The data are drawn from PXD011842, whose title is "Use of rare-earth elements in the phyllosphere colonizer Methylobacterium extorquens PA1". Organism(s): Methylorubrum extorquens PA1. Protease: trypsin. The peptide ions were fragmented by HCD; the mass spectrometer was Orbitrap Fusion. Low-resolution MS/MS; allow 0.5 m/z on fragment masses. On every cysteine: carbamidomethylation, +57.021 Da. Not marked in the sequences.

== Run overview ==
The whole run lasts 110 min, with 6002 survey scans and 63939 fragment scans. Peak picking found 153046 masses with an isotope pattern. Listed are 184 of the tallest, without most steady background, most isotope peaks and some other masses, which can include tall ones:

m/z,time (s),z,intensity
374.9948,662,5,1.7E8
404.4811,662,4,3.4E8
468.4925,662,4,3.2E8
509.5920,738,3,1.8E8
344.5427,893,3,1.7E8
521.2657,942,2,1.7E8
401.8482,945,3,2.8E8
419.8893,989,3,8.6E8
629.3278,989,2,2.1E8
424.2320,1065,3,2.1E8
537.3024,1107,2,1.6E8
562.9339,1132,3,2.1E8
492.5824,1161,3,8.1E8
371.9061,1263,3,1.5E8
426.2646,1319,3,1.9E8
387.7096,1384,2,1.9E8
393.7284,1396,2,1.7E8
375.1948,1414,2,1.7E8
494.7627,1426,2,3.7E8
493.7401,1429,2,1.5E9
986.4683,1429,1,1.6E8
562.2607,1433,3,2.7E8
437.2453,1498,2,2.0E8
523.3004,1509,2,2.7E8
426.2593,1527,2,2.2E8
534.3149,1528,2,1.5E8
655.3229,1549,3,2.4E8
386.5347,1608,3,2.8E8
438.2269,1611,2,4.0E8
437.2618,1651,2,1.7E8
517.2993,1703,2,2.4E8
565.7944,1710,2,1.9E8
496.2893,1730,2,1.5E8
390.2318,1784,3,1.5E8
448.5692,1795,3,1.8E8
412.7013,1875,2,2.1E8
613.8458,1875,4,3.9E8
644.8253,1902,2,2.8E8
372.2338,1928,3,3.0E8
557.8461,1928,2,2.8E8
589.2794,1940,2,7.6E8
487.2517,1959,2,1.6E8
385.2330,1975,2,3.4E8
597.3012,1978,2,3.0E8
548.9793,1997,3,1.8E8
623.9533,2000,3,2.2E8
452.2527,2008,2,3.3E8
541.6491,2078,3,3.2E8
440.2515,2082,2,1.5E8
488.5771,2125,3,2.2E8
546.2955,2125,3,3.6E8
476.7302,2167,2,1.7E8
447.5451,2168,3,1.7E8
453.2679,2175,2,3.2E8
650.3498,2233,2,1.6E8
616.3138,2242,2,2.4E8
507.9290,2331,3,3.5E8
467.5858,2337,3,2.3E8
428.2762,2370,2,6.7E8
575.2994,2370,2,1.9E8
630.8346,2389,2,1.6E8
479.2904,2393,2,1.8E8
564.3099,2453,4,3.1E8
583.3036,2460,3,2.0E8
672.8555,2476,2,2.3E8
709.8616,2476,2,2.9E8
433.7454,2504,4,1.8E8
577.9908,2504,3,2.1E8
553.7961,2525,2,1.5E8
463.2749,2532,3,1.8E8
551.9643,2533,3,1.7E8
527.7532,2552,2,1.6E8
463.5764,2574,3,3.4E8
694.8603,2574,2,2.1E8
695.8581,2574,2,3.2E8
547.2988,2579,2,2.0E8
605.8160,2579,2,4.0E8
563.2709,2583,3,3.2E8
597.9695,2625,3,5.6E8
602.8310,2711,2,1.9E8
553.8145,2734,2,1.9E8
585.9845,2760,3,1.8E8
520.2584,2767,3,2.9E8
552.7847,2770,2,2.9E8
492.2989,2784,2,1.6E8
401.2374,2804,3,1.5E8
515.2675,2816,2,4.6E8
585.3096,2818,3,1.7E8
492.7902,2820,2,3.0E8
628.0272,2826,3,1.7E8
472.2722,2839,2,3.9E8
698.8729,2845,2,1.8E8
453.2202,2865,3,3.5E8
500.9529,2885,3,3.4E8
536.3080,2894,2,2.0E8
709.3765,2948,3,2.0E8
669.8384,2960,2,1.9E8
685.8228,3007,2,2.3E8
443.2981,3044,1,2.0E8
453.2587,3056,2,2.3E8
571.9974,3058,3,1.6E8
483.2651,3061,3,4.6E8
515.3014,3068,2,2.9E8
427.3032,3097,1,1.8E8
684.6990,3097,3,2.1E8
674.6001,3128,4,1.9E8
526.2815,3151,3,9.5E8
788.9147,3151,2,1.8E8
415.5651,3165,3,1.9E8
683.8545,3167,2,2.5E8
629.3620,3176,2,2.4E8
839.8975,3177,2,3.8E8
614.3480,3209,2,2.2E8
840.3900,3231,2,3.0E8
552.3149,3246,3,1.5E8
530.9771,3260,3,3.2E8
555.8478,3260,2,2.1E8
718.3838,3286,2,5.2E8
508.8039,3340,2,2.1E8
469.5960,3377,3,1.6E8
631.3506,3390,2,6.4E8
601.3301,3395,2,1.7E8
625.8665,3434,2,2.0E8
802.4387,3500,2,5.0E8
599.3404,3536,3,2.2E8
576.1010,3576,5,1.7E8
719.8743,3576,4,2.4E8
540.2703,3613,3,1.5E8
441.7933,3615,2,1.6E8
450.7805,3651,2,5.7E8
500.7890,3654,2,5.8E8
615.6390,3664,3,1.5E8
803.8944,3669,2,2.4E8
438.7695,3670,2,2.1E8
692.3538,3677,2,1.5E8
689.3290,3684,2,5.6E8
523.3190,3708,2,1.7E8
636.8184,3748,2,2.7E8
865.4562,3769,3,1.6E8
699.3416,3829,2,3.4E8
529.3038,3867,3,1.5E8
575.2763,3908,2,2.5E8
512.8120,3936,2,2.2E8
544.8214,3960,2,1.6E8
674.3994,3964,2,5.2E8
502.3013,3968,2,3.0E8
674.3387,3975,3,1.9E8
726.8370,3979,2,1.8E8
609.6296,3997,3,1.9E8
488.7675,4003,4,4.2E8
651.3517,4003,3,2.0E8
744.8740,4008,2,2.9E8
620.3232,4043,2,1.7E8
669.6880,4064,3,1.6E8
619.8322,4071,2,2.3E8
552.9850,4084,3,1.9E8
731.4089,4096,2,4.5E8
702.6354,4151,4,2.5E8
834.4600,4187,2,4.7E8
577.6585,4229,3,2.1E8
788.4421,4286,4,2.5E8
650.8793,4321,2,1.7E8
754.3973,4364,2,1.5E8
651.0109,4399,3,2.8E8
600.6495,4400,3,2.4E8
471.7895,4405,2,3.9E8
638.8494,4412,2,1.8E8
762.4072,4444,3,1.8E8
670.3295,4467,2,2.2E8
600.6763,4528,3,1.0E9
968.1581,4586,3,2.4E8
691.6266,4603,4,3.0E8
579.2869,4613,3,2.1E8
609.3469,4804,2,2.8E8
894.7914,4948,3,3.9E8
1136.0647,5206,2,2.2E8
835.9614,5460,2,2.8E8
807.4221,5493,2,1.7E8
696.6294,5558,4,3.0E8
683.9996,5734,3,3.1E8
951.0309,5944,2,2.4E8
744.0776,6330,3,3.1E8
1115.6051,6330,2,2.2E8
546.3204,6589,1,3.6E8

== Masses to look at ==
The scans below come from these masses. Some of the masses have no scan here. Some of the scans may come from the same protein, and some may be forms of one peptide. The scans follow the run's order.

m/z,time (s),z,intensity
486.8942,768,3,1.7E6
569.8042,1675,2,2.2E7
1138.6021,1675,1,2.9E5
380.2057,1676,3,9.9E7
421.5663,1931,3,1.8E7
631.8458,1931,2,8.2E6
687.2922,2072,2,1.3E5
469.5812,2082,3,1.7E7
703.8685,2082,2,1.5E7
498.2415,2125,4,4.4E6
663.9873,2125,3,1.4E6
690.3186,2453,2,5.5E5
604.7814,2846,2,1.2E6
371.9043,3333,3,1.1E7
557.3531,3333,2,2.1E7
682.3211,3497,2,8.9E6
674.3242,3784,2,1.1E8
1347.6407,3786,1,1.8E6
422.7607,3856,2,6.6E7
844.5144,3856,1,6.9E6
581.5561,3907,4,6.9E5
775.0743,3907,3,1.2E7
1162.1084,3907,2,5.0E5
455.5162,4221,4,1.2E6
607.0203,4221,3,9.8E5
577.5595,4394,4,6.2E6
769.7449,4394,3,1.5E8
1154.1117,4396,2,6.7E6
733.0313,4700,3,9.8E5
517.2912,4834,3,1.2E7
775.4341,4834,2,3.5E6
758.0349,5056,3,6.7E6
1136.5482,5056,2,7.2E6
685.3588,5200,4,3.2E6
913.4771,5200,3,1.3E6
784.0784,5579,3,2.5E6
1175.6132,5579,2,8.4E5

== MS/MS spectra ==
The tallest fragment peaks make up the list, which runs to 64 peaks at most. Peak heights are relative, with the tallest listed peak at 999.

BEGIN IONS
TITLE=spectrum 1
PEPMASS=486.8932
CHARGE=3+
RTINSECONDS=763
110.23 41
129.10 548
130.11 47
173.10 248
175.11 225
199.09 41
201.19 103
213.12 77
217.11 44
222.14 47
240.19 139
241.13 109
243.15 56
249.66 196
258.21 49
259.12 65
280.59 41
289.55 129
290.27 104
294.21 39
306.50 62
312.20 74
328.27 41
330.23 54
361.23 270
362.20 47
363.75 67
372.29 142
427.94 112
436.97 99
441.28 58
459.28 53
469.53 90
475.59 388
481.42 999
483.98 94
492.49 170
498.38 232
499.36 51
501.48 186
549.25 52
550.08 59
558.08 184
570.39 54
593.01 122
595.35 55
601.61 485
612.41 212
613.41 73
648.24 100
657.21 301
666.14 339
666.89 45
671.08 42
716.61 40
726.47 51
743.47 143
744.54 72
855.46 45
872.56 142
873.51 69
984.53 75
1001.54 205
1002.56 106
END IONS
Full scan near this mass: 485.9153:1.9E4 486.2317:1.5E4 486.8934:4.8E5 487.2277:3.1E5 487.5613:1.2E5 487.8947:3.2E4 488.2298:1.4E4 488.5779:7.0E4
Candidate peptides:
- KESIEEMNHADR [confident, 99%]
Source protein: Bacterioferritin (bfr, A0A1S1P7U4, Methylorubrum extorquens)
Fragment annotation: immonium H = 110.23, b3++ = 173.10, y1 = 175.11, b2-H2O = 240.19, y4++ = 249.66, b2 = 258.21, y2 = 290.27, b3-NH3 = 328.27, y3 = 361.23, y3 isotope = 362.20, y6++ or y9+++ = 372.29, y7-H2O++ = 427.94, y7++ = 436.97, b4-NH3 = 441.28, y8-H2O++ = 492.49, y4 = 498.38, y4 isotope = 499.36, y8++ = 501.48, b9++ = 550.08, y9++ = 558.08, b5-NH3 = 570.39, y5-NH3 = 595.35, y10++ = 601.61, y5 = 612.41, y5 isotope = 613.41, y11++ = 666.14, b6 = 716.61, y6 = 743.47, y6 isotope = 744.54, y7-NH3 = 855.46, y7 = 872.56, y7 isotope = 873.51, y8-NH3 = 984.53, y8 = 1001.54, y8 isotope = 1002.56

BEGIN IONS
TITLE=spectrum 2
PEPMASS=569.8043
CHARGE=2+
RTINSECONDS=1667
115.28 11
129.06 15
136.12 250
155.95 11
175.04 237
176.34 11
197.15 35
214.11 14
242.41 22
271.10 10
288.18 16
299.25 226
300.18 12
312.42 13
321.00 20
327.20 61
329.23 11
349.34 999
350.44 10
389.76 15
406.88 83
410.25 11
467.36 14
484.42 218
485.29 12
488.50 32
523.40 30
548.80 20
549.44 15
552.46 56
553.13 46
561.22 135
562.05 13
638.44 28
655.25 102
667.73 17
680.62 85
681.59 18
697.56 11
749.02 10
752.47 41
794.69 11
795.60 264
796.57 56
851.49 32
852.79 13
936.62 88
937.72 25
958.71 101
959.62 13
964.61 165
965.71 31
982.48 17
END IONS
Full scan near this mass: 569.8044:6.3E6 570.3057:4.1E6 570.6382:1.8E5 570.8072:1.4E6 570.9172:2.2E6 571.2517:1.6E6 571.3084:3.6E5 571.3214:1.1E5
Candidate peptides:
- YYDGRPVIR [confident, 99%]
Source protein: Small ribosomal subunit protein uS8 (rpsH, A0A1S1PAI5, Methylorubrum extorquens)
Fragment annotation: y1 = 175.04, a2 = 299.25, y5++ = 321.00, b2 = 327.20, y6++ = 349.34, y7++ = 406.88, y4 = 484.42, y4 isotope = 485.29, y8++ = 488.50, precursor-H2O++ = 561.22, b5-NH3 = 638.44, b5 = 655.25, y6-NH3 = 680.62, y6-NH3 isotope = 681.59, b6 = 752.47, y7-NH3 = 795.60, y7-NH3 isotope = 796.57, b7 = 851.49, a8 = 936.62, y8-NH3 = 958.71, y8-NH3 isotope = 959.62, b8 = 964.61, b8 isotope = 965.71

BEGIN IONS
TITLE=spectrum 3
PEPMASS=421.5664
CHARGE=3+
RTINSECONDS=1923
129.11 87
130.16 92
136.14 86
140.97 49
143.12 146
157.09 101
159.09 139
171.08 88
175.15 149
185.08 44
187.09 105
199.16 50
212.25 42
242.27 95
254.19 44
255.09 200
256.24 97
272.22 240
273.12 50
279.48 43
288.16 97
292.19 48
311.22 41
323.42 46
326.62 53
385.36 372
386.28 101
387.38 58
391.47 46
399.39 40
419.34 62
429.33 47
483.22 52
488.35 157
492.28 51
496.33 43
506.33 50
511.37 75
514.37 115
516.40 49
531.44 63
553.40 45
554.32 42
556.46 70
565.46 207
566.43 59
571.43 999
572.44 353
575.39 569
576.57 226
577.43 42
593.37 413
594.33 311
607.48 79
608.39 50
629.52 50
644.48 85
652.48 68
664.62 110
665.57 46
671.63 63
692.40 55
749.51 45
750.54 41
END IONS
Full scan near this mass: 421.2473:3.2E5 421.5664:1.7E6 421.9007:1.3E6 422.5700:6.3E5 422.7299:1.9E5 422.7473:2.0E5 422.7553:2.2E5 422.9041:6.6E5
Candidate peptides:
- RVYSSVGELPR [confident, 99%]
Source protein: Small ribosomal subunit protein uS8 (rpsH, A0A1S1PAI5, Methylorubrum extorquens)
Fragment annotation: immonium Y = 136.14, y1-H2O = 157.09, y1 = 175.15, y2 = 272.22, b5-H2O++ = 288.16, y3 = 385.36, y3 isotope = 386.28, b3 = 419.34, b4-H2O = 488.35, b4 = 506.33, y4 = 514.37, y5 = 571.43, y5 isotope = 572.44, b5-H2O = 575.39, b5-H2O isotope = 576.57, b5 = 593.37, b6 = 692.40, b7 = 749.51

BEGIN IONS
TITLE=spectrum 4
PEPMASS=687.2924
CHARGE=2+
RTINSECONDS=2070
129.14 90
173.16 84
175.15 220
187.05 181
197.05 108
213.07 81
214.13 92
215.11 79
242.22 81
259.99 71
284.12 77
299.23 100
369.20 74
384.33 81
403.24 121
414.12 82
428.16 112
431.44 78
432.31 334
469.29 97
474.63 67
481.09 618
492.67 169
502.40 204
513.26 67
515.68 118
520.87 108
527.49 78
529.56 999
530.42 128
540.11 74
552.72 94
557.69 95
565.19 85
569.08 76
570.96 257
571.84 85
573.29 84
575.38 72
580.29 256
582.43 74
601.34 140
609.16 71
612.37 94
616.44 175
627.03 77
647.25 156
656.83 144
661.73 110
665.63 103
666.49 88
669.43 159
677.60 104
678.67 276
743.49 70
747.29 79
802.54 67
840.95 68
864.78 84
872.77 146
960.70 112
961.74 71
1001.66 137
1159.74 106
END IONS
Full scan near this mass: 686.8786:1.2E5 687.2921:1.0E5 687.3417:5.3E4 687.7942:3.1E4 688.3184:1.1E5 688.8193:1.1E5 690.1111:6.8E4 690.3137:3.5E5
Against scan 1, this peptide measures about 85.09 Da lighter. Recurring here: that scan's y1, y5, y6, y7, y8 and y10++. Shifted by that mass: that scan's b2 to 173.16 (b1 here).
Candidate peptides:
- [Carbamyl]-ESIEEMNHADR [probable, 85%]
- something unlisted [unlikely, 15%]
Source protein: Bacterioferritin (bfr, A0A1S1P7U4, Methylorubrum extorquens)
Fragment annotation: b1 = 173.16, y1 = 175.15, b2-H2O = 242.22, b4 = 502.40, y10++ = 601.34, y5 = 612.37, precursor-H2O++ = 678.67, y6 = 743.49, y7 = 872.77, y8 = 1001.66

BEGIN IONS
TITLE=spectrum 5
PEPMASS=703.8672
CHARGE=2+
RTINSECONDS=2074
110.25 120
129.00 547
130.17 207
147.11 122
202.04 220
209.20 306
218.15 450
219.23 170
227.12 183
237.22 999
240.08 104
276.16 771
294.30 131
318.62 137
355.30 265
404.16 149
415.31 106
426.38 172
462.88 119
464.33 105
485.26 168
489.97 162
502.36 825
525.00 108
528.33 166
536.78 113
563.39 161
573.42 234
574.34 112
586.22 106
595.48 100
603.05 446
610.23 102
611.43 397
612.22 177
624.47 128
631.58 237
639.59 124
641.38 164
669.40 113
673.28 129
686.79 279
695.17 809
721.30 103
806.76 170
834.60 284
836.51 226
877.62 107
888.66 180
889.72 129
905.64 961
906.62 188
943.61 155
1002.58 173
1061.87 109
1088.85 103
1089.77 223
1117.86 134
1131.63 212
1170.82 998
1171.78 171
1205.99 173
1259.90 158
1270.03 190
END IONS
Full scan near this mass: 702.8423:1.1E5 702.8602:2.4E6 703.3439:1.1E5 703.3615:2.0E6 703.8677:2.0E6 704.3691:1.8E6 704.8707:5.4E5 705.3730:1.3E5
Candidate peptides:
- HVGGLEQIAPEKE [confident, 99%]
Source protein: Bacterioferritin (bfr, A0A1S1P7U4, Methylorubrum extorquens)
Fragment annotation: a2 = 209.20, b2 = 237.22, y2 = 276.16, b3 = 294.30, b5 = 464.33, y4-NH3 = 485.26, y4 = 502.36, y5 = 573.42, y5 isotope = 574.34, y11++ = 586.22, y6-NH3 = 669.40, precursor-H2O++ = 695.17, b7 = 721.30, b8 = 834.60, b9-NH3 = 888.66, b9-NH3 isotope = 889.72, b9 = 905.64, b9 isotope = 906.62, y8 = 943.61, b10 = 1002.58, b11 = 1131.63, y11 = 1170.82, y11 isotope = 1171.78, b12 = 1259.90, y12 = 1270.03

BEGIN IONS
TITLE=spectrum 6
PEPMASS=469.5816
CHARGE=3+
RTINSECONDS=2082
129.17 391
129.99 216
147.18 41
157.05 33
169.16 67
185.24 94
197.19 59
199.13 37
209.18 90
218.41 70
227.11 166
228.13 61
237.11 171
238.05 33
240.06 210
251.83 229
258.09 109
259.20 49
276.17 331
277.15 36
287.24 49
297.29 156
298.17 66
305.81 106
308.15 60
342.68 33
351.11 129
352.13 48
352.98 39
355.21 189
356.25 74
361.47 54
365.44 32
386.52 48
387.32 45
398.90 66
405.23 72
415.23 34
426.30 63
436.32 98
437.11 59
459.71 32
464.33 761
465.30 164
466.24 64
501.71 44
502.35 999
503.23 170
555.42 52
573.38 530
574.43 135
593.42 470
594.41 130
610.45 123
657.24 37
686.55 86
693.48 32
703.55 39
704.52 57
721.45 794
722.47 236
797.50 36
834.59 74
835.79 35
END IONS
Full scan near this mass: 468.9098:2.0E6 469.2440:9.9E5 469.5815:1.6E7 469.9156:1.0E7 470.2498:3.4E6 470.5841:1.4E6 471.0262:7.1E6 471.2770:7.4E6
The same neutral mass as scan 5, at another charge and at about the same time. Recurring here: scan 5's b2, b5, b7, b8, y2, y4 and y5.
Candidate peptides:
- HVGGLEQIAPEKE [confident, 99%]
Source protein: Bacterioferritin (bfr, A0A1S1P7U4, Methylorubrum extorquens)
Fragment annotation: a2 = 209.18, b2 = 237.11, y4++ = 251.83, y2 = 276.17, y5++ = 287.24, b6++ = 297.29, b4 = 351.11, y3 = 405.23, a5 = 436.32, b5 = 464.33, b5 isotope = 465.30, y4 = 502.35, y4 isotope = 503.23, y5-H2O = 555.42, y5 = 573.38, y5 isotope = 574.43, b6 = 593.42, b6 isotope = 594.41, y6 = 686.55, b7 = 721.45, b7 isotope = 722.47, y7-NH3 = 797.50, b8 = 834.59, b8 isotope = 835.79

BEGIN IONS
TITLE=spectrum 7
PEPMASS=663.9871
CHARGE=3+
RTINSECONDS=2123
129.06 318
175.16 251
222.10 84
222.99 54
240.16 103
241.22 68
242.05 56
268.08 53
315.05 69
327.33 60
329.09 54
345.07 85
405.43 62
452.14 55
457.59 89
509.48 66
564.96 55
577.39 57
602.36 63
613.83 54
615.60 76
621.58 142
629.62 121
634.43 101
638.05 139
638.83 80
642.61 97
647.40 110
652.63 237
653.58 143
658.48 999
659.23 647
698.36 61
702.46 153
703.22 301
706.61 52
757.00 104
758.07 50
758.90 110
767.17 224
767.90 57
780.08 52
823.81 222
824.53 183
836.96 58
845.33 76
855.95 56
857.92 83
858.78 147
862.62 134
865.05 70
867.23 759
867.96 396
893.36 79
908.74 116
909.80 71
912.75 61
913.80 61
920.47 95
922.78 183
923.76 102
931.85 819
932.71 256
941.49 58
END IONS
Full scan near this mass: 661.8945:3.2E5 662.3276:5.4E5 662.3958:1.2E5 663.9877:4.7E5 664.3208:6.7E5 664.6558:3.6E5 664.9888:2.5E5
Relative to scan 1, this peptide measures about 531.28 Da heavier. Shared peaks include scan 1's y1. Moved by the same mass, divided by the ion's charge: that scan's y7++ to 702.46 (y11++ here), y8++ to 767.17 (y12++ here), y9++ to 823.81 (y13++ here), y10++ to 867.23 (y14++ here), y11++ to 931.85 (y15++ here).
Candidate peptides:
- KESIEEMNHADRFIDR [confident, 99%]
Source protein: Bacterioferritin (bfr, A0A1S1P7U4, Methylorubrum extorquens)
Fragment annotation: y1 = 175.16, b2-H2O = 240.16, b3 = 345.07, y15+++ = 621.58, y10++ = 638.05, b11++ = 642.61, b6-H2O = 698.36, y11++ = 702.46, y12++ = 767.17, y13++ = 823.81, y14-H2O++ = 857.92, y14++ = 867.23, b15++ = 908.74, y15++ = 931.85

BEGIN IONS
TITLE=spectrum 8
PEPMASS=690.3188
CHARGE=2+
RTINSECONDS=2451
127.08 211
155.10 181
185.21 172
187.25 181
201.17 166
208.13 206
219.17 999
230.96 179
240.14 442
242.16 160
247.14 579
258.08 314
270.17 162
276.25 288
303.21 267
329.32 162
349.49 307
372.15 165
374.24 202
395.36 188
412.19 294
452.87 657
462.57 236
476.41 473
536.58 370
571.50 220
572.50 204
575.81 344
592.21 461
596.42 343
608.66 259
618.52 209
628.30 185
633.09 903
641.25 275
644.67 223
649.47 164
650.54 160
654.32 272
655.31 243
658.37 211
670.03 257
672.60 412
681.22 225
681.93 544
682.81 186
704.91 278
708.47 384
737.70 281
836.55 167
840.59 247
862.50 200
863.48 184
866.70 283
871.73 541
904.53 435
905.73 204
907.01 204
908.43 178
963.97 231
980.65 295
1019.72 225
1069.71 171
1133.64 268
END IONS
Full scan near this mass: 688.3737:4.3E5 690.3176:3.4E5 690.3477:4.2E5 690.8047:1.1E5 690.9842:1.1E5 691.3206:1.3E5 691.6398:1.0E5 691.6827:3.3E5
Candidate peptides:
- M[Oxidation]VNDPVGDM[Oxidation]LTR [confident, 99%]
Source protein: Small ribosomal subunit protein uS8 (rpsH, A0A1S1PAI5, Methylorubrum extorquens)
Fragment annotation: a2 = 219.17, b2 = 247.14, y2 = 276.25, y8++ = 452.87, b4 = 476.41, y4 = 536.58, b6-H2O = 654.32, b6 = 672.60, y6 = 708.47, y8 = 904.53, y8 isotope = 905.73, y9 = 1019.72, y10 = 1133.64

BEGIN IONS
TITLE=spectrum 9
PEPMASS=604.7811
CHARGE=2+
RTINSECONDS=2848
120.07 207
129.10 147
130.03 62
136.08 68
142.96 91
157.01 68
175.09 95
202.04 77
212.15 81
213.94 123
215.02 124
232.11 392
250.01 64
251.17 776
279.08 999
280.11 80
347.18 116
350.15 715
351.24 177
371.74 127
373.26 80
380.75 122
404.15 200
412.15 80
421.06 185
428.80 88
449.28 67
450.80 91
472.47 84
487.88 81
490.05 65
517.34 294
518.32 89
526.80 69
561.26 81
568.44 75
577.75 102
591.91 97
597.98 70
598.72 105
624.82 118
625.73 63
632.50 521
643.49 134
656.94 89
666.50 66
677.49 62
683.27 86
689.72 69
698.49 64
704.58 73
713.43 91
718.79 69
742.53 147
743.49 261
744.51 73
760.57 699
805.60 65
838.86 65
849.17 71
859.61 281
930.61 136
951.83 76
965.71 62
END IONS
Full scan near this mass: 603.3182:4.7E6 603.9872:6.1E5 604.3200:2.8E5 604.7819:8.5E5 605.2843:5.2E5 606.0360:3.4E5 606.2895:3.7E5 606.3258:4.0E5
Candidate peptides:
- DYAVQDLGN[Deamidated]GR [confident, 99%]
Source protein: Small ribosomal subunit protein uS8 (rpsH, A0A1S1PAI5, Methylorubrum extorquens)
Fragment annotation: immonium Y = 136.08, y1 = 175.09, y2 = 232.11, a2 = 251.17, b2 = 279.08, y3 = 347.18, b3 = 350.15, b3 isotope = 351.24, y7++ = 380.75, y4 = 404.15, b4 = 449.28, y5 = 517.34, y5 isotope = 518.32, y6 = 632.50, y7-NH3 = 743.49, y7-NH3 isotope = 744.51, y7 = 760.57, b7 = 805.60, y8 = 859.61, y9 = 930.61

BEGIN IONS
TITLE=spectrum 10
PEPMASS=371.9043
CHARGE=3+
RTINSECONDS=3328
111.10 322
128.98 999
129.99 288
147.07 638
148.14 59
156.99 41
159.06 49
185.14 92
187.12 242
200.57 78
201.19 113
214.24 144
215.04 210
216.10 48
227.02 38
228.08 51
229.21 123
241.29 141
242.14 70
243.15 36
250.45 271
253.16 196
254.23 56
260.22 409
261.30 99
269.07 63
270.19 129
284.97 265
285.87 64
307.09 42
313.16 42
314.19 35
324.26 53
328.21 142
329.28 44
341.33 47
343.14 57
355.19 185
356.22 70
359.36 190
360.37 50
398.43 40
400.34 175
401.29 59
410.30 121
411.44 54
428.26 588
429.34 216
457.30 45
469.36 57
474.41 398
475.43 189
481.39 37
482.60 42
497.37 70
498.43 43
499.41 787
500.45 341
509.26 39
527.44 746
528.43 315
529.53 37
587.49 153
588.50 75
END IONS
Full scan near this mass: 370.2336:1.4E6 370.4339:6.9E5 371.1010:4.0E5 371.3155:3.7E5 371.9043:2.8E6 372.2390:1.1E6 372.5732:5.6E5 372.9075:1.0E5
Candidate peptides:
- LRASVLDVLK [confident, 99%]
Source protein: Small ribosomal subunit protein uS8 (rpsH, A0A1S1PAI5, Methylorubrum extorquens)
Fragment annotation: y1 = 147.07, y2 = 260.22, b2 = 270.19, b3-NH3 = 324.26, y3 = 359.36, y3 isotope = 360.37, a4 = 400.34, b4-H2O = 410.30, y4 = 474.41, b5 = 527.44, b5 isotope = 528.43, y5 = 587.49, y5 isotope = 588.50

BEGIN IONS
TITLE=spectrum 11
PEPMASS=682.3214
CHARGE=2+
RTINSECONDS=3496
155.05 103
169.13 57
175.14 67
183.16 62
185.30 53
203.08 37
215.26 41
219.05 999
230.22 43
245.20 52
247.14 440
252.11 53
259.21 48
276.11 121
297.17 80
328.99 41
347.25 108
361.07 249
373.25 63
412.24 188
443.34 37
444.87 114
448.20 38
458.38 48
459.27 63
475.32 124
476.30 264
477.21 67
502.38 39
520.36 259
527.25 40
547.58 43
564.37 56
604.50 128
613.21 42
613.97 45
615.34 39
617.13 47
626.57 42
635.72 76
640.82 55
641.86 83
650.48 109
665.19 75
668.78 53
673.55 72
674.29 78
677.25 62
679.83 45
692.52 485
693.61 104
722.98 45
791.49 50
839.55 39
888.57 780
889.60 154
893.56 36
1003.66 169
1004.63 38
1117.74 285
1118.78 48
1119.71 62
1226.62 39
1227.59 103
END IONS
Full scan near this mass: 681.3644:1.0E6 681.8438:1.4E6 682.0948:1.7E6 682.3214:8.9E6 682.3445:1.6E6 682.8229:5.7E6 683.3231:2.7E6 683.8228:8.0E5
Against scan 8, the neutral mass is about 15.99 Da lighter. Recurring here: scan 8's b2, b4 and y2. Moved by the same mass, divided by the ion's charge: that scan's y4 to 520.36, y6 to 692.52, y8 to 888.57, y8++ to 444.87, y9 to 1003.66.
Candidate peptides:
- M[Oxidation]VNDPVGDMLTR [confident, 99%]
Source protein: Small ribosomal subunit protein uS8 (rpsH, A0A1S1PAI5, Methylorubrum extorquens)
Fragment annotation: y1 = 175.14, a2 = 219.05, b2 = 247.14, y2-NH3 = 259.21, y2 = 276.11, b3 = 361.07, y8++ = 444.87, a4 = 448.20, b4-H2O = 458.38, b4-NH3 = 459.27, b4 = 476.30, b4 isotope = 477.21, y4 = 520.36, precursor-H2O++ = 673.55, y6 = 692.52, y6 isotope = 693.61, y7 = 791.49, y8 = 888.57, y8 isotope = 889.60, y9 = 1003.66, y9 isotope = 1004.63, y10 = 1117.74, y10 isotope = 1118.78

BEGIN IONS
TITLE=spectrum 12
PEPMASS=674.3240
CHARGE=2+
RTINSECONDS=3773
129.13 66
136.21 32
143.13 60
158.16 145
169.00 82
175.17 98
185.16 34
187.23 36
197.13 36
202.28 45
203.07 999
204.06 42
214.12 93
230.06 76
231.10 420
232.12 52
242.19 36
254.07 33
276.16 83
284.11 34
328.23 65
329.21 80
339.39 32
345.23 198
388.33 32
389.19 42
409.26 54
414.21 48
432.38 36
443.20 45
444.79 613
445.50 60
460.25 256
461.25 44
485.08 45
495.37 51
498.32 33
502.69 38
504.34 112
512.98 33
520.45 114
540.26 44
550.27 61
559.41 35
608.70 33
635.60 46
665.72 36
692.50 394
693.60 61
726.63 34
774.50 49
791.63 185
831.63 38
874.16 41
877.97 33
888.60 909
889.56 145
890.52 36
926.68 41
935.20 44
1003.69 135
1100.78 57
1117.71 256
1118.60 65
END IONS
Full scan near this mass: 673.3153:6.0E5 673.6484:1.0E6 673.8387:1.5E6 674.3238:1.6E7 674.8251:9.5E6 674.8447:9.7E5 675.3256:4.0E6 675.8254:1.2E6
Relative to scan 11, the neutral mass is about 15.99 Da lighter. Shared peaks include that scan's y2, y4, y6, y7, y8, y8++, y9 and y10. Moved by the same mass: that scan's b2 to 231.10, b3 to 345.23, b4 to 460.25.
Candidate peptides:
- MVNDPVGDMLTR [confident, 99%]
Source protein: Small ribosomal subunit protein uS8 (rpsH, A0A1S1PAI5, Methylorubrum extorquens)
Fragment annotation: y1-NH3 = 158.16, y1 = 175.17, a2 = 203.07, b2 = 231.10, y2 = 276.16, b3-NH3 = 328.23, b3 = 345.23, y3 = 389.19, a4 = 432.38, b4-NH3 = 443.20, y8++ = 444.79, b4 = 460.25, b4 isotope = 461.25, y4 = 520.45, b5-NH3 = 540.26, y10++ = 559.41, y5 = 635.60, y6 = 692.50, y6 isotope = 693.60, y7-NH3 = 774.50, y7 = 791.63, y8 = 888.60, y8 isotope = 889.56, y9 = 1003.69, y10 = 1117.71, y10 isotope = 1118.60

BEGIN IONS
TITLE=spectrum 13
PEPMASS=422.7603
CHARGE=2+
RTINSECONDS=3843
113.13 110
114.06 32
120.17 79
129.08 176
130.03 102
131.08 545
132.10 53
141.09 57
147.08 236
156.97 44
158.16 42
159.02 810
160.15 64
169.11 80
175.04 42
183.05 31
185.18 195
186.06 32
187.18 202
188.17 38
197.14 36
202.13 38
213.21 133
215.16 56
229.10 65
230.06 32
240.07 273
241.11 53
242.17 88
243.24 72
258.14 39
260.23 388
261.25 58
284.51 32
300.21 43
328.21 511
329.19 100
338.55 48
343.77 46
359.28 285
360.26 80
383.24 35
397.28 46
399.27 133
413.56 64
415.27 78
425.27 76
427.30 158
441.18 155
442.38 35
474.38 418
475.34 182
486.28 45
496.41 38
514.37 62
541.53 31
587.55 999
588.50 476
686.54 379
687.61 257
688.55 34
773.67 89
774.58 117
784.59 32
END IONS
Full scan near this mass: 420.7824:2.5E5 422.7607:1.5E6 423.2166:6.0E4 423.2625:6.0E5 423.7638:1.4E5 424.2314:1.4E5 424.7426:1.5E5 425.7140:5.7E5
Against scan 10, the neutral mass is about 269.19 Da lighter. Recurring here: that scan's y1, y2, y3, y4 and y5. Shifted by that mass: that scan's b5 to 258.14 (b3 here).
Candidate peptides:
- ASVLDVLK [confident, 99%]
Source protein: Small ribosomal subunit protein uS8 (rpsH, A0A1S1PAI5, Methylorubrum extorquens)
Fragment annotation: y1-H2O = 129.08, a2 = 131.08, b2-H2O = 141.09, y1 = 147.08, b2 = 159.02, b3-H2O = 240.07, y2-H2O = 242.17, b3 = 258.14, y2 = 260.23, y3 = 359.28, y3 isotope = 360.26, y4 = 474.38, y4 isotope = 475.34, b5 = 486.28, y5 = 587.55, y5 isotope = 588.50, y6 = 686.54, y7 = 773.67

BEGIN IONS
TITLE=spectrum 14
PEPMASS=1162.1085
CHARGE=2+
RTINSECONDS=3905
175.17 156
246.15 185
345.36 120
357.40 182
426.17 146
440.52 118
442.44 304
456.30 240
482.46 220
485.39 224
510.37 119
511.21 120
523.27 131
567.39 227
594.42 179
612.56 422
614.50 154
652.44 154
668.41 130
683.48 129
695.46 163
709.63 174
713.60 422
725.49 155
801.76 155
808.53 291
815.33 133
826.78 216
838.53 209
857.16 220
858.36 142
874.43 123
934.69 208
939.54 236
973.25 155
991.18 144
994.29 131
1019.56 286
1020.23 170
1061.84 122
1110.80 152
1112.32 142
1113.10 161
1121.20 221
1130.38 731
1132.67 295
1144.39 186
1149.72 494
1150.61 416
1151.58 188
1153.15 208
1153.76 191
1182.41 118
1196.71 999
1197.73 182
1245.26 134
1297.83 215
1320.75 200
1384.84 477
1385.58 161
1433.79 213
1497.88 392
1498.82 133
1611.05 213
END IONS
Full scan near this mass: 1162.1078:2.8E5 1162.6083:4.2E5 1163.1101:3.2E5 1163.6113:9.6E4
Candidate peptides:
- VADGLGVTIISTPQGVM[Oxidation]ADHVAR [confident, 99%]
Source protein: Small ribosomal subunit protein uS8 (rpsH, A0A1S1PAI5, Methylorubrum extorquens)
Fragment annotation: y1 = 175.17, y2 = 246.15, y3 = 345.36, b5 = 456.30, y4 = 482.46, a6 = 485.39, b7-H2O = 594.42, b7 = 612.56, y6 = 668.41, b8-H2O = 695.46, b8 = 713.60, b9-H2O = 808.53, y7 = 815.33, b9 = 826.78, y18++ = 934.69, b10 = 939.54, y19++ = 991.18, precursor-H2O++ = 1153.15, y11 = 1196.71, y11 isotope = 1197.73, y12 = 1297.83, y13 = 1384.84, y14 = 1497.88, y14 isotope = 1498.82, y15 = 1611.05

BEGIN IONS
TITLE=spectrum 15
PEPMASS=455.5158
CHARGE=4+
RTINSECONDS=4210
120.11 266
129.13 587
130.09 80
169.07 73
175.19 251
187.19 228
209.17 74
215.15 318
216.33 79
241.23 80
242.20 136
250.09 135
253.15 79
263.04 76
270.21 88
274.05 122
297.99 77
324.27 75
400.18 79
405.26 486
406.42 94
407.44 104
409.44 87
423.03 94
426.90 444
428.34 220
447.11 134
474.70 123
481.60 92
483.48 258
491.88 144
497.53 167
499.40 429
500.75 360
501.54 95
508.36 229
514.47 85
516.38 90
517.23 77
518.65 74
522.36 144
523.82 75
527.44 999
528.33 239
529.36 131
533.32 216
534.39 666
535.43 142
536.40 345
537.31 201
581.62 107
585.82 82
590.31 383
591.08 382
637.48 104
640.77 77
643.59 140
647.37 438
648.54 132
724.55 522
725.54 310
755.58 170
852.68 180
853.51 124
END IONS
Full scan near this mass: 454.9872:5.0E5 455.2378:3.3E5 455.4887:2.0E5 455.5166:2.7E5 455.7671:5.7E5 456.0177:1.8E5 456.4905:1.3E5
Candidate peptides:
- LRASVLDVLKSEGYIR [confident, 99%]
Source protein: Small ribosomal subunit protein uS8 (rpsH, A0A1S1PAI5, Methylorubrum extorquens)
Fragment annotation: y1 = 175.19, a2 = 242.20, b2 or y2-H2O = 270.21, b3-NH3 = 324.27, y7++ = 426.90, b4 = 428.34, y8++ = 483.48, y4 = 508.36, y9-H2O++ = 523.82, b5 = 527.44, b5 isotope = 528.33, y10++ = 590.31, y5 = 637.48, y6 = 724.55, y6 isotope = 725.54, b7 = 755.58, y7 = 852.68

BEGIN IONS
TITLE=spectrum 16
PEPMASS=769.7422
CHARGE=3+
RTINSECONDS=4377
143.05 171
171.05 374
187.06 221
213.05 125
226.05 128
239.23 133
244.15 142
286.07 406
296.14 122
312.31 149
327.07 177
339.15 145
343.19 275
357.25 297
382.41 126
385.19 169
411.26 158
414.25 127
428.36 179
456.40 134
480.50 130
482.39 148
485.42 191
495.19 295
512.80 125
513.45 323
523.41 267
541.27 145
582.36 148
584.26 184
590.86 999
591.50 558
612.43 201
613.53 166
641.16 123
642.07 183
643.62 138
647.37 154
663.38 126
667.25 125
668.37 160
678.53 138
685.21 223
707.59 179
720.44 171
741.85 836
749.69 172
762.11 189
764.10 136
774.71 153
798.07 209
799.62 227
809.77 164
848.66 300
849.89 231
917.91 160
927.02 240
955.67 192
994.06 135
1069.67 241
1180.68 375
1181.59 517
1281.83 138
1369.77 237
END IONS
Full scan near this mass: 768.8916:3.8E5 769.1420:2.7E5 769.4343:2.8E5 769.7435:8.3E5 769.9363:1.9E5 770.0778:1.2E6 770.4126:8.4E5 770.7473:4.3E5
Relative to scan 14, this peptide measures about 16.00 Da lighter. Recurring here: scan 14's b5, b7, y4 and y6. Shifted by that mass: that scan's y7 to 799.62, y11 to 1180.68, y12 to 1281.83.
Candidate peptides:
- VADGLGVTIISTPQGVMADHVAR [confident, 99%]
Source protein: Small ribosomal subunit protein uS8 (rpsH, A0A1S1PAI5, Methylorubrum extorquens)
Fragment annotation: b2 = 171.05, b3 = 286.07, b4 = 343.19, a5 or y12+++ = 428.36, b5 = 456.40, y4 = 482.39, b6 = 513.45, y11++ = 590.86, b7 = 612.43, y6 = 668.37, y13++ = 685.21, y14++ = 741.85, precursor-H2O+++ = 764.10, y15++ = 798.07, y7 = 799.62, y16++ = 848.66, y9 = 955.67, y11 = 1180.68, y12 = 1281.83

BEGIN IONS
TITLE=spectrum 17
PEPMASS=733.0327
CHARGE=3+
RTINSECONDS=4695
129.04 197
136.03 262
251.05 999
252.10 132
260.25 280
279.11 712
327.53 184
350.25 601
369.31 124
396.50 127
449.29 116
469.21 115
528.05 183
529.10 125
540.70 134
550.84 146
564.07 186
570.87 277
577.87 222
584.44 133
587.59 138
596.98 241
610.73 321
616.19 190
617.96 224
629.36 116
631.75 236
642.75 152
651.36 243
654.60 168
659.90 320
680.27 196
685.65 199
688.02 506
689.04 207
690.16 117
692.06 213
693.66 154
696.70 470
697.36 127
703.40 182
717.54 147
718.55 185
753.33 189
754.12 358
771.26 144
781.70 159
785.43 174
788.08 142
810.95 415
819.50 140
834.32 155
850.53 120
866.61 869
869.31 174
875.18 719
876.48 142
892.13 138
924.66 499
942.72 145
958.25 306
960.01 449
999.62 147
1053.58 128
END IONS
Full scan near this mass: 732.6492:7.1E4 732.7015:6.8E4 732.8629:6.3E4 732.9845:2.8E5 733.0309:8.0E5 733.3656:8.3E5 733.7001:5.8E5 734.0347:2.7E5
Against scan 9, this peptide measures about 988.53 Da heavier. Shared peaks include scan 9's b2, b3 and b4. Moved by the same mass, divided by the ion's charge: scan 9's y7++ to 875.18 (y15++ here).
Candidate peptides:
- DYAVQDLGN[Deamidated]GRTEFQIELK [probable, 90%]
- DYAVQDLGNGRTEFQ[Deamidated]IELK [unlikely, 5%]
Source protein: Small ribosomal subunit protein uS8 (rpsH, A0A1S1PAI5, Methylorubrum extorquens)
Fragment annotation for the leading candidate: y1-H2O = 129.04, immonium Y = 136.03, a2 = 251.05, y2 = 260.25, b2 = 279.11, b3 = 350.25, b4 = 449.29, y10++ = 610.73, y12++ = 696.70, y13++ = 753.33, y14++ = 810.95, y15++ = 875.18, y16++ = 924.66, y17++ = 960.01

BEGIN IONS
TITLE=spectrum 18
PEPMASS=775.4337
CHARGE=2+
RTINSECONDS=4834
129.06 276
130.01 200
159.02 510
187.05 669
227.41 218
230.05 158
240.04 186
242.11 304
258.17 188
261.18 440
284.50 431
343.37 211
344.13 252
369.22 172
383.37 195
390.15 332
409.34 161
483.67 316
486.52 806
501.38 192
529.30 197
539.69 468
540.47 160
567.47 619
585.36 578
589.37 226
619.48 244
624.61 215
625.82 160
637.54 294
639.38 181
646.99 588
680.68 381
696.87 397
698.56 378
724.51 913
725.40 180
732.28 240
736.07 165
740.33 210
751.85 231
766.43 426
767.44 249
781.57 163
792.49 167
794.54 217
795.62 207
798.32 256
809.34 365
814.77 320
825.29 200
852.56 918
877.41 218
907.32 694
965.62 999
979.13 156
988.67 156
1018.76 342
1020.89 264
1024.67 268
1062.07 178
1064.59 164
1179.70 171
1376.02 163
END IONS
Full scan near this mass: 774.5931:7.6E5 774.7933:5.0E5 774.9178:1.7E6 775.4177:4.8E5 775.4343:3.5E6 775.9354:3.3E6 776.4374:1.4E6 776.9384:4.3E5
Relative to scan 15, this peptide measures about 269.18 Da lighter. Shared peaks include scan 15's y5, y6, y7 and y8++. Shifted by that mass: that scan's b4 to 159.02 (b2 here), b5 to 258.17 (b3 here), b7 to 486.52 (b5 here).
Candidate peptides:
- ASVLDVLKSEGYIR [confident, 99%]
Source protein: Small ribosomal subunit protein uS8 (rpsH, A0A1S1PAI5, Methylorubrum extorquens)
Fragment annotation: b2 = 159.02, b3 = 258.17, a4 = 343.37, y8++ = 483.67, b5 = 486.52, b6-H2O = 567.47, b6 = 585.36, y5-H2O = 619.48, y5 = 637.54, y11++ = 646.99, y12++ = 696.87, b7 = 698.56, y6 = 724.51, y6 isotope = 725.40, y13++ = 740.33, precursor-H2O++ = 766.43, y7 = 852.56, y8 = 965.62, b10-H2O = 1024.67, y9 = 1064.59, y10 = 1179.70, b13 = 1376.02

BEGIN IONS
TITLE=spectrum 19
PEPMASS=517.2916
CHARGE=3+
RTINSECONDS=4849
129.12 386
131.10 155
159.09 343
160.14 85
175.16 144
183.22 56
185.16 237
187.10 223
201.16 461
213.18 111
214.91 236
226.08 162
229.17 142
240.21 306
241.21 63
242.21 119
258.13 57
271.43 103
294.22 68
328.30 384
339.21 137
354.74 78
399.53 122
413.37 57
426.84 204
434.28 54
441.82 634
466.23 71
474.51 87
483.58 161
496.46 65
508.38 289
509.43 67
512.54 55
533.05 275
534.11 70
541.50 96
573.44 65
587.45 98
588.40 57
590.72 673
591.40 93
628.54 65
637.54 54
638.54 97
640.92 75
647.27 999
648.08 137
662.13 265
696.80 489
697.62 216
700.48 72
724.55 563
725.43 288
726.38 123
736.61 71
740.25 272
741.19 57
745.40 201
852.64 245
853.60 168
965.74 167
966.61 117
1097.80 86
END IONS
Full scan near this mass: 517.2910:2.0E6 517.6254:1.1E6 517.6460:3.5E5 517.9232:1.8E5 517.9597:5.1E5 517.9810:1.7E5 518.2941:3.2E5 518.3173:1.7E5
Same neutral mass as scan 18, at another charge and at about the same time. Recurring here: scan 18's y5, y6, y7, y8, y8++, y11++, y12++ and y13++.
Candidate peptides:
- ASVLDVLKSEGYIR [confident, 99%]
Source protein: Small ribosomal subunit protein uS8 (rpsH, A0A1S1PAI5, Methylorubrum extorquens)
Fragment annotation: b2 = 159.09, y1 = 175.16, b3-H2O = 240.21, y7++ = 426.84, y8-H2O++ = 474.51, y8++ = 483.58, y4 = 508.38, y4 isotope = 509.43, y9++ = 533.05, b11-H2O++ = 541.50, y10++ = 590.72, y5 = 637.54, y11++ = 647.27, y12++ = 696.80, y6 = 724.55, y6 isotope = 725.43, y13++ = 740.25, y7 = 852.64, y7 isotope = 853.60, y8 = 965.74, y8 isotope = 966.61

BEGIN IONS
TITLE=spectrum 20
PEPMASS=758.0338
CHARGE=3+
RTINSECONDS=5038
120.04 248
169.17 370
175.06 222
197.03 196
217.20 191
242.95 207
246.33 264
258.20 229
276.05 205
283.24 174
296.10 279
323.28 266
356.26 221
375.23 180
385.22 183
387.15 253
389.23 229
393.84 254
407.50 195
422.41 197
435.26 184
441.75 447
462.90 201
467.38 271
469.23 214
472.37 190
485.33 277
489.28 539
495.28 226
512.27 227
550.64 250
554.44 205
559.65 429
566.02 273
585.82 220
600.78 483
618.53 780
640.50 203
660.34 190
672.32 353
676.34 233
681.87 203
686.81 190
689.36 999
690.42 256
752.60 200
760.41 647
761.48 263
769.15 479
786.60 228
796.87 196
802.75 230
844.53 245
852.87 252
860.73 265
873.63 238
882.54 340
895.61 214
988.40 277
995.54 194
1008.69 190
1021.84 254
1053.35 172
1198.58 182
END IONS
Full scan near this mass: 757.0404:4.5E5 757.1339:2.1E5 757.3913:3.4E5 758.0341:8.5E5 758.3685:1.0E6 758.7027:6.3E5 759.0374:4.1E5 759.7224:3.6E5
Candidate peptides:
- IGQNVQEIIECDLAAENEAR [confident, 99%]
Source protein: Bacterioferritin (bfr, A0A1S1P7U4, Methylorubrum extorquens)
Fragment annotation: y1 = 175.06, y2 = 246.33, y3 = 375.23, a4 or b7++ = 385.22, b8++ = 441.75, y4 = 489.28, b5 = 512.27, y5 = 618.53, b6 = 640.50, y6-NH3 = 672.32, y6 = 689.36, y6 isotope = 690.42, y13++ = 752.60, y7 = 760.41, y7 isotope = 761.48, y8 = 873.63, b8 = 882.54, y9 = 988.40, b9 = 995.54

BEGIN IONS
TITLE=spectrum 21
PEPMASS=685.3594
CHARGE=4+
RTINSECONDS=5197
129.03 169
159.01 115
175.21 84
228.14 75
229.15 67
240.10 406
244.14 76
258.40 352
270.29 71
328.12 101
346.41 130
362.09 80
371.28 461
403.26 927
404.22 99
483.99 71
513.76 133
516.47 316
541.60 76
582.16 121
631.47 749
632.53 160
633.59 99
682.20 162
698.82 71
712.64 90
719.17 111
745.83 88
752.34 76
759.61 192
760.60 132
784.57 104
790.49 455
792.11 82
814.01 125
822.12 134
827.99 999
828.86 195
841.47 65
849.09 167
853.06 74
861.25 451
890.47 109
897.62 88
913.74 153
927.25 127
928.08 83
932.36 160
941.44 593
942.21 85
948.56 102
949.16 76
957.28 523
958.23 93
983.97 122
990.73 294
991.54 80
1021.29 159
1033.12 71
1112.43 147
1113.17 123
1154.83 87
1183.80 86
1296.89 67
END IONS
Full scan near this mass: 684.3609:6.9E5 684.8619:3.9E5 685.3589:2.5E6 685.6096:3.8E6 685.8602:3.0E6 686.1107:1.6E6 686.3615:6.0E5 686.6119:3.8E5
Candidate peptides:
- ASVLDVLKSEGYIRDYAVQDLGNGR [confident, 99%]
Source protein: Small ribosomal subunit protein uS8 (rpsH, A0A1S1PAI5, Methylorubrum extorquens)
Fragment annotation: y1 = 175.21, b3 = 258.40, y3 = 346.41, b4 = 371.28, y4 = 403.26, y4 isotope = 404.22, y5 = 516.47, y6 = 631.47, y6 isotope = 632.53, y19+++ = 719.17, y7 = 759.61, y21+++ = 790.49, y22+++ = 827.99, y8-NH3 = 841.47, y15++ = 849.09, y23+++ = 861.25, b9 or y16++ = 913.74, b17-H2O++ = 932.36, b17++ = 941.44, y17++ = 957.28, b18++ = 990.73, y18++ = 1021.29, b20++ = 1112.43

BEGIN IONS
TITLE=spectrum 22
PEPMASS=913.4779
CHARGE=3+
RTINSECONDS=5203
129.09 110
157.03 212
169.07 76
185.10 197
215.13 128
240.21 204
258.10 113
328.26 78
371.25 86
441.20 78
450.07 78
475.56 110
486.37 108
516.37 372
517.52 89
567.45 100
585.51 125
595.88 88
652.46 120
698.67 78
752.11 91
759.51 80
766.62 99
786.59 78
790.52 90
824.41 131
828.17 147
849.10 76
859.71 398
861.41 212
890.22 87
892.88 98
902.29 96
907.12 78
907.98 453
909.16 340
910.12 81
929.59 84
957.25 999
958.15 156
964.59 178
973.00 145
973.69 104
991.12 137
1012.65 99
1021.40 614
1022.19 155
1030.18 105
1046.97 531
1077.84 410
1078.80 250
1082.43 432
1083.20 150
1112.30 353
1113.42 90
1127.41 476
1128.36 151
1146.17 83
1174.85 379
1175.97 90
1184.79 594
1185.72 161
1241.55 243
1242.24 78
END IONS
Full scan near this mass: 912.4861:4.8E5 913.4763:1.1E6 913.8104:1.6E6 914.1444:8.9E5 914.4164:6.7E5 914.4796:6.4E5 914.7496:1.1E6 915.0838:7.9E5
The same neutral mass as scan 21, in a different charge state and at about the same time. Shared peaks include scan 21's b3, b4, b20++, y5, y7, y15++, y17++ and y18++.
Candidate peptides:
- ASVLDVLKSEGYIRDYAVQDLGNGR [confident, 99%]
Source protein: Small ribosomal subunit protein uS8 (rpsH, A0A1S1PAI5, Methylorubrum extorquens)
Fragment annotation: y1-H2O = 157.03, y2-NH3 = 215.13, b3-H2O = 240.21, b3 = 258.10, y3-H2O = 328.26, b4 = 371.25, b5 = 486.37, y5 = 516.37, y5 isotope = 517.52, b6-H2O = 567.45, b6 = 585.51, b7 = 698.67, y20+++ = 752.11, y7 = 759.51, b14++ = 766.62, b15++ = 824.41, y15++ = 849.10, y9 = 929.59, y17++ = 957.25, y18++ = 1021.40, y19++ = 1077.84, b20++ = 1112.30, y20++ = 1127.41, y21++ = 1184.79, y22++ = 1241.55

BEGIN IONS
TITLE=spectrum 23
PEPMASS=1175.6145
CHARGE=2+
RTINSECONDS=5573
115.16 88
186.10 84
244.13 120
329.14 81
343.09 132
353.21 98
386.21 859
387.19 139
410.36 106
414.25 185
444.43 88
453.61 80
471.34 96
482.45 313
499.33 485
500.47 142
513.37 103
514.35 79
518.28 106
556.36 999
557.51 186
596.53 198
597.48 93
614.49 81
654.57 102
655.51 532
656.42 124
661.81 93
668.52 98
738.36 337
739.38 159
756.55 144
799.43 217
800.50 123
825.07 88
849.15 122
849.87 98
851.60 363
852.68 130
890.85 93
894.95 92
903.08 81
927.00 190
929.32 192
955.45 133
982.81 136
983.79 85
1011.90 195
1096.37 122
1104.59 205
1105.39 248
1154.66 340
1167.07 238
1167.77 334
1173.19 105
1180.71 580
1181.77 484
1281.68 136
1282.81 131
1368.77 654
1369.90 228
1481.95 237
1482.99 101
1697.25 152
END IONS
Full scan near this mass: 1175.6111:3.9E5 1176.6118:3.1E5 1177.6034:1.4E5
Against scan 16, this peptide measures about 43.01 Da heavier. The peaks in common include that scan's y4, y6, y7, y9, y11 and y12. Moved by the same mass: scan 16's b3 to 329.14, b4 to 386.21, b5 to 499.33, b6 to 556.36, b7 to 655.51.
Candidate peptides:
- [Carbamyl]-VADGLGVTIISTPQGVMADHVAR [probable, 90%]
Source protein: Small ribosomal subunit protein uS8 (rpsH, A0A1S1PAI5, Methylorubrum extorquens)
Fragment annotation: a1 = 115.16, a2 = 186.10, b3 = 329.14, b4 = 386.21, b4 isotope = 387.19, a5 = 471.34, y4 = 482.45, b5 = 499.33, b5 isotope = 500.47, b6 = 556.36, b6 isotope = 557.51, b7 = 655.51, b7 isotope = 656.42, y6 = 668.52, b8-H2O = 738.36, b8-H2O isotope = 739.38, b8 = 756.55, y7 = 799.43, y7 isotope = 800.50, b9-H2O = 851.60, b9-H2O isotope = 852.68, y9 = 955.45, y20++ = 1011.90, y22++ = 1104.59, y11 = 1180.71, y11 isotope = 1181.77, y12 = 1281.68, y12 isotope = 1282.81, y13 = 1368.77, y13 isotope = 1369.90, y14 = 1481.95, y14 isotope = 1482.99

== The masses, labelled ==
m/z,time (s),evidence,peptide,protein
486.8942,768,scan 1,KESIEEMNHADR,bfr
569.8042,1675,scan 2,YYDGRPVIR,rpsH
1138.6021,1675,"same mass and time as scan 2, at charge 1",YYDGRPVIR,rpsH
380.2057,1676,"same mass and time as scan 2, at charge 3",YYDGRPVIR,rpsH
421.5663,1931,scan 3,RVYSSVGELPR,rpsH
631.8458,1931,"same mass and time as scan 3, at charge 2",RVYSSVGELPR,rpsH
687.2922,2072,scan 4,[Carbamyl]-ESIEEMNHADR,bfr
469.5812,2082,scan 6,HVGGLEQIAPEKE,bfr
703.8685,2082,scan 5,HVGGLEQIAPEKE,bfr
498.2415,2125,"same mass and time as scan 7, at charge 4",KESIEEMNHADRFIDR,bfr
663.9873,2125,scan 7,KESIEEMNHADRFIDR,bfr
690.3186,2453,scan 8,M[Oxidation]VNDPVGDM[Oxidation]LTR,rpsH
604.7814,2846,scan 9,DYAVQDLGN[Deamidated]GR,rpsH
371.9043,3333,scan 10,LRASVLDVLK,rpsH
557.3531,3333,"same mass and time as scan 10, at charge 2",LRASVLDVLK,rpsH
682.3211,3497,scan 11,M[Oxidation]VNDPVGDMLTR,rpsH
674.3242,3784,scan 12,MVNDPVGDMLTR,rpsH
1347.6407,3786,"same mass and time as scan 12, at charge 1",MVNDPVGDMLTR,rpsH
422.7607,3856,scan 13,ASVLDVLK,rpsH
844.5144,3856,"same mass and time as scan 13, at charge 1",ASVLDVLK,rpsH
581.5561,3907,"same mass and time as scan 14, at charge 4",VADGLGVTIISTPQGVM[Oxidation]ADHVAR,rpsH
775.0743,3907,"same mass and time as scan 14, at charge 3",VADGLGVTIISTPQGVM[Oxidation]ADHVAR,rpsH
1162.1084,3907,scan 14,VADGLGVTIISTPQGVM[Oxidation]ADHVAR,rpsH
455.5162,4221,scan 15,LRASVLDVLKSEGYIR,rpsH
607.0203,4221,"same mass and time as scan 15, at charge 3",LRASVLDVLKSEGYIR,rpsH
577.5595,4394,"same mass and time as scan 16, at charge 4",VADGLGVTIISTPQGVMADHVAR,rpsH
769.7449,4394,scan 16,VADGLGVTIISTPQGVMADHVAR,rpsH
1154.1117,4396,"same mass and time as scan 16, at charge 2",VADGLGVTIISTPQGVMADHVAR,rpsH
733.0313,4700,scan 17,DYAVQDLGN[Deamidated]GRTEFQIELK (site uncertain),rpsH
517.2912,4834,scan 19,ASVLDVLKSEGYIR,rpsH
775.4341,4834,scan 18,ASVLDVLKSEGYIR,rpsH
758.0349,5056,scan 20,IGQNVQEIIECDLAAENEAR,bfr
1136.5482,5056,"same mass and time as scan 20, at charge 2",IGQNVQEIIECDLAAENEAR,bfr
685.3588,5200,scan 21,ASVLDVLKSEGYIRDYAVQDLGNGR,rpsH
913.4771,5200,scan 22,ASVLDVLKSEGYIRDYAVQDLGNGR,rpsH
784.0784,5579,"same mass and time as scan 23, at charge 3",[Carbamyl]-VADGLGVTIISTPQGVMADHVAR,rpsH
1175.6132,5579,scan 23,[Carbamyl]-VADGLGVTIISTPQGVMADHVAR,rpsH

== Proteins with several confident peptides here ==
- Scans 1, 4, 5, 6, 7 and 20: 5 peptides of Bacterioferritin (bfr, A0A1S1P7U4, Methylorubrum extorquens). These scans cover residues 46-61, 79-98 and 153-165 of its 165 residues.
- Scans 2, 3, 8, 9, 10, 11, 12, 13, 14, 15, 16, 17, 18, 19, 21, 22 and 23: 11 peptides of Small ribosomal subunit protein uS8 (rpsH, A0A1S1PAI5, Methylorubrum extorquens). These scans cover residues 1-12, 31-74 and 85-118 of its 131 residues.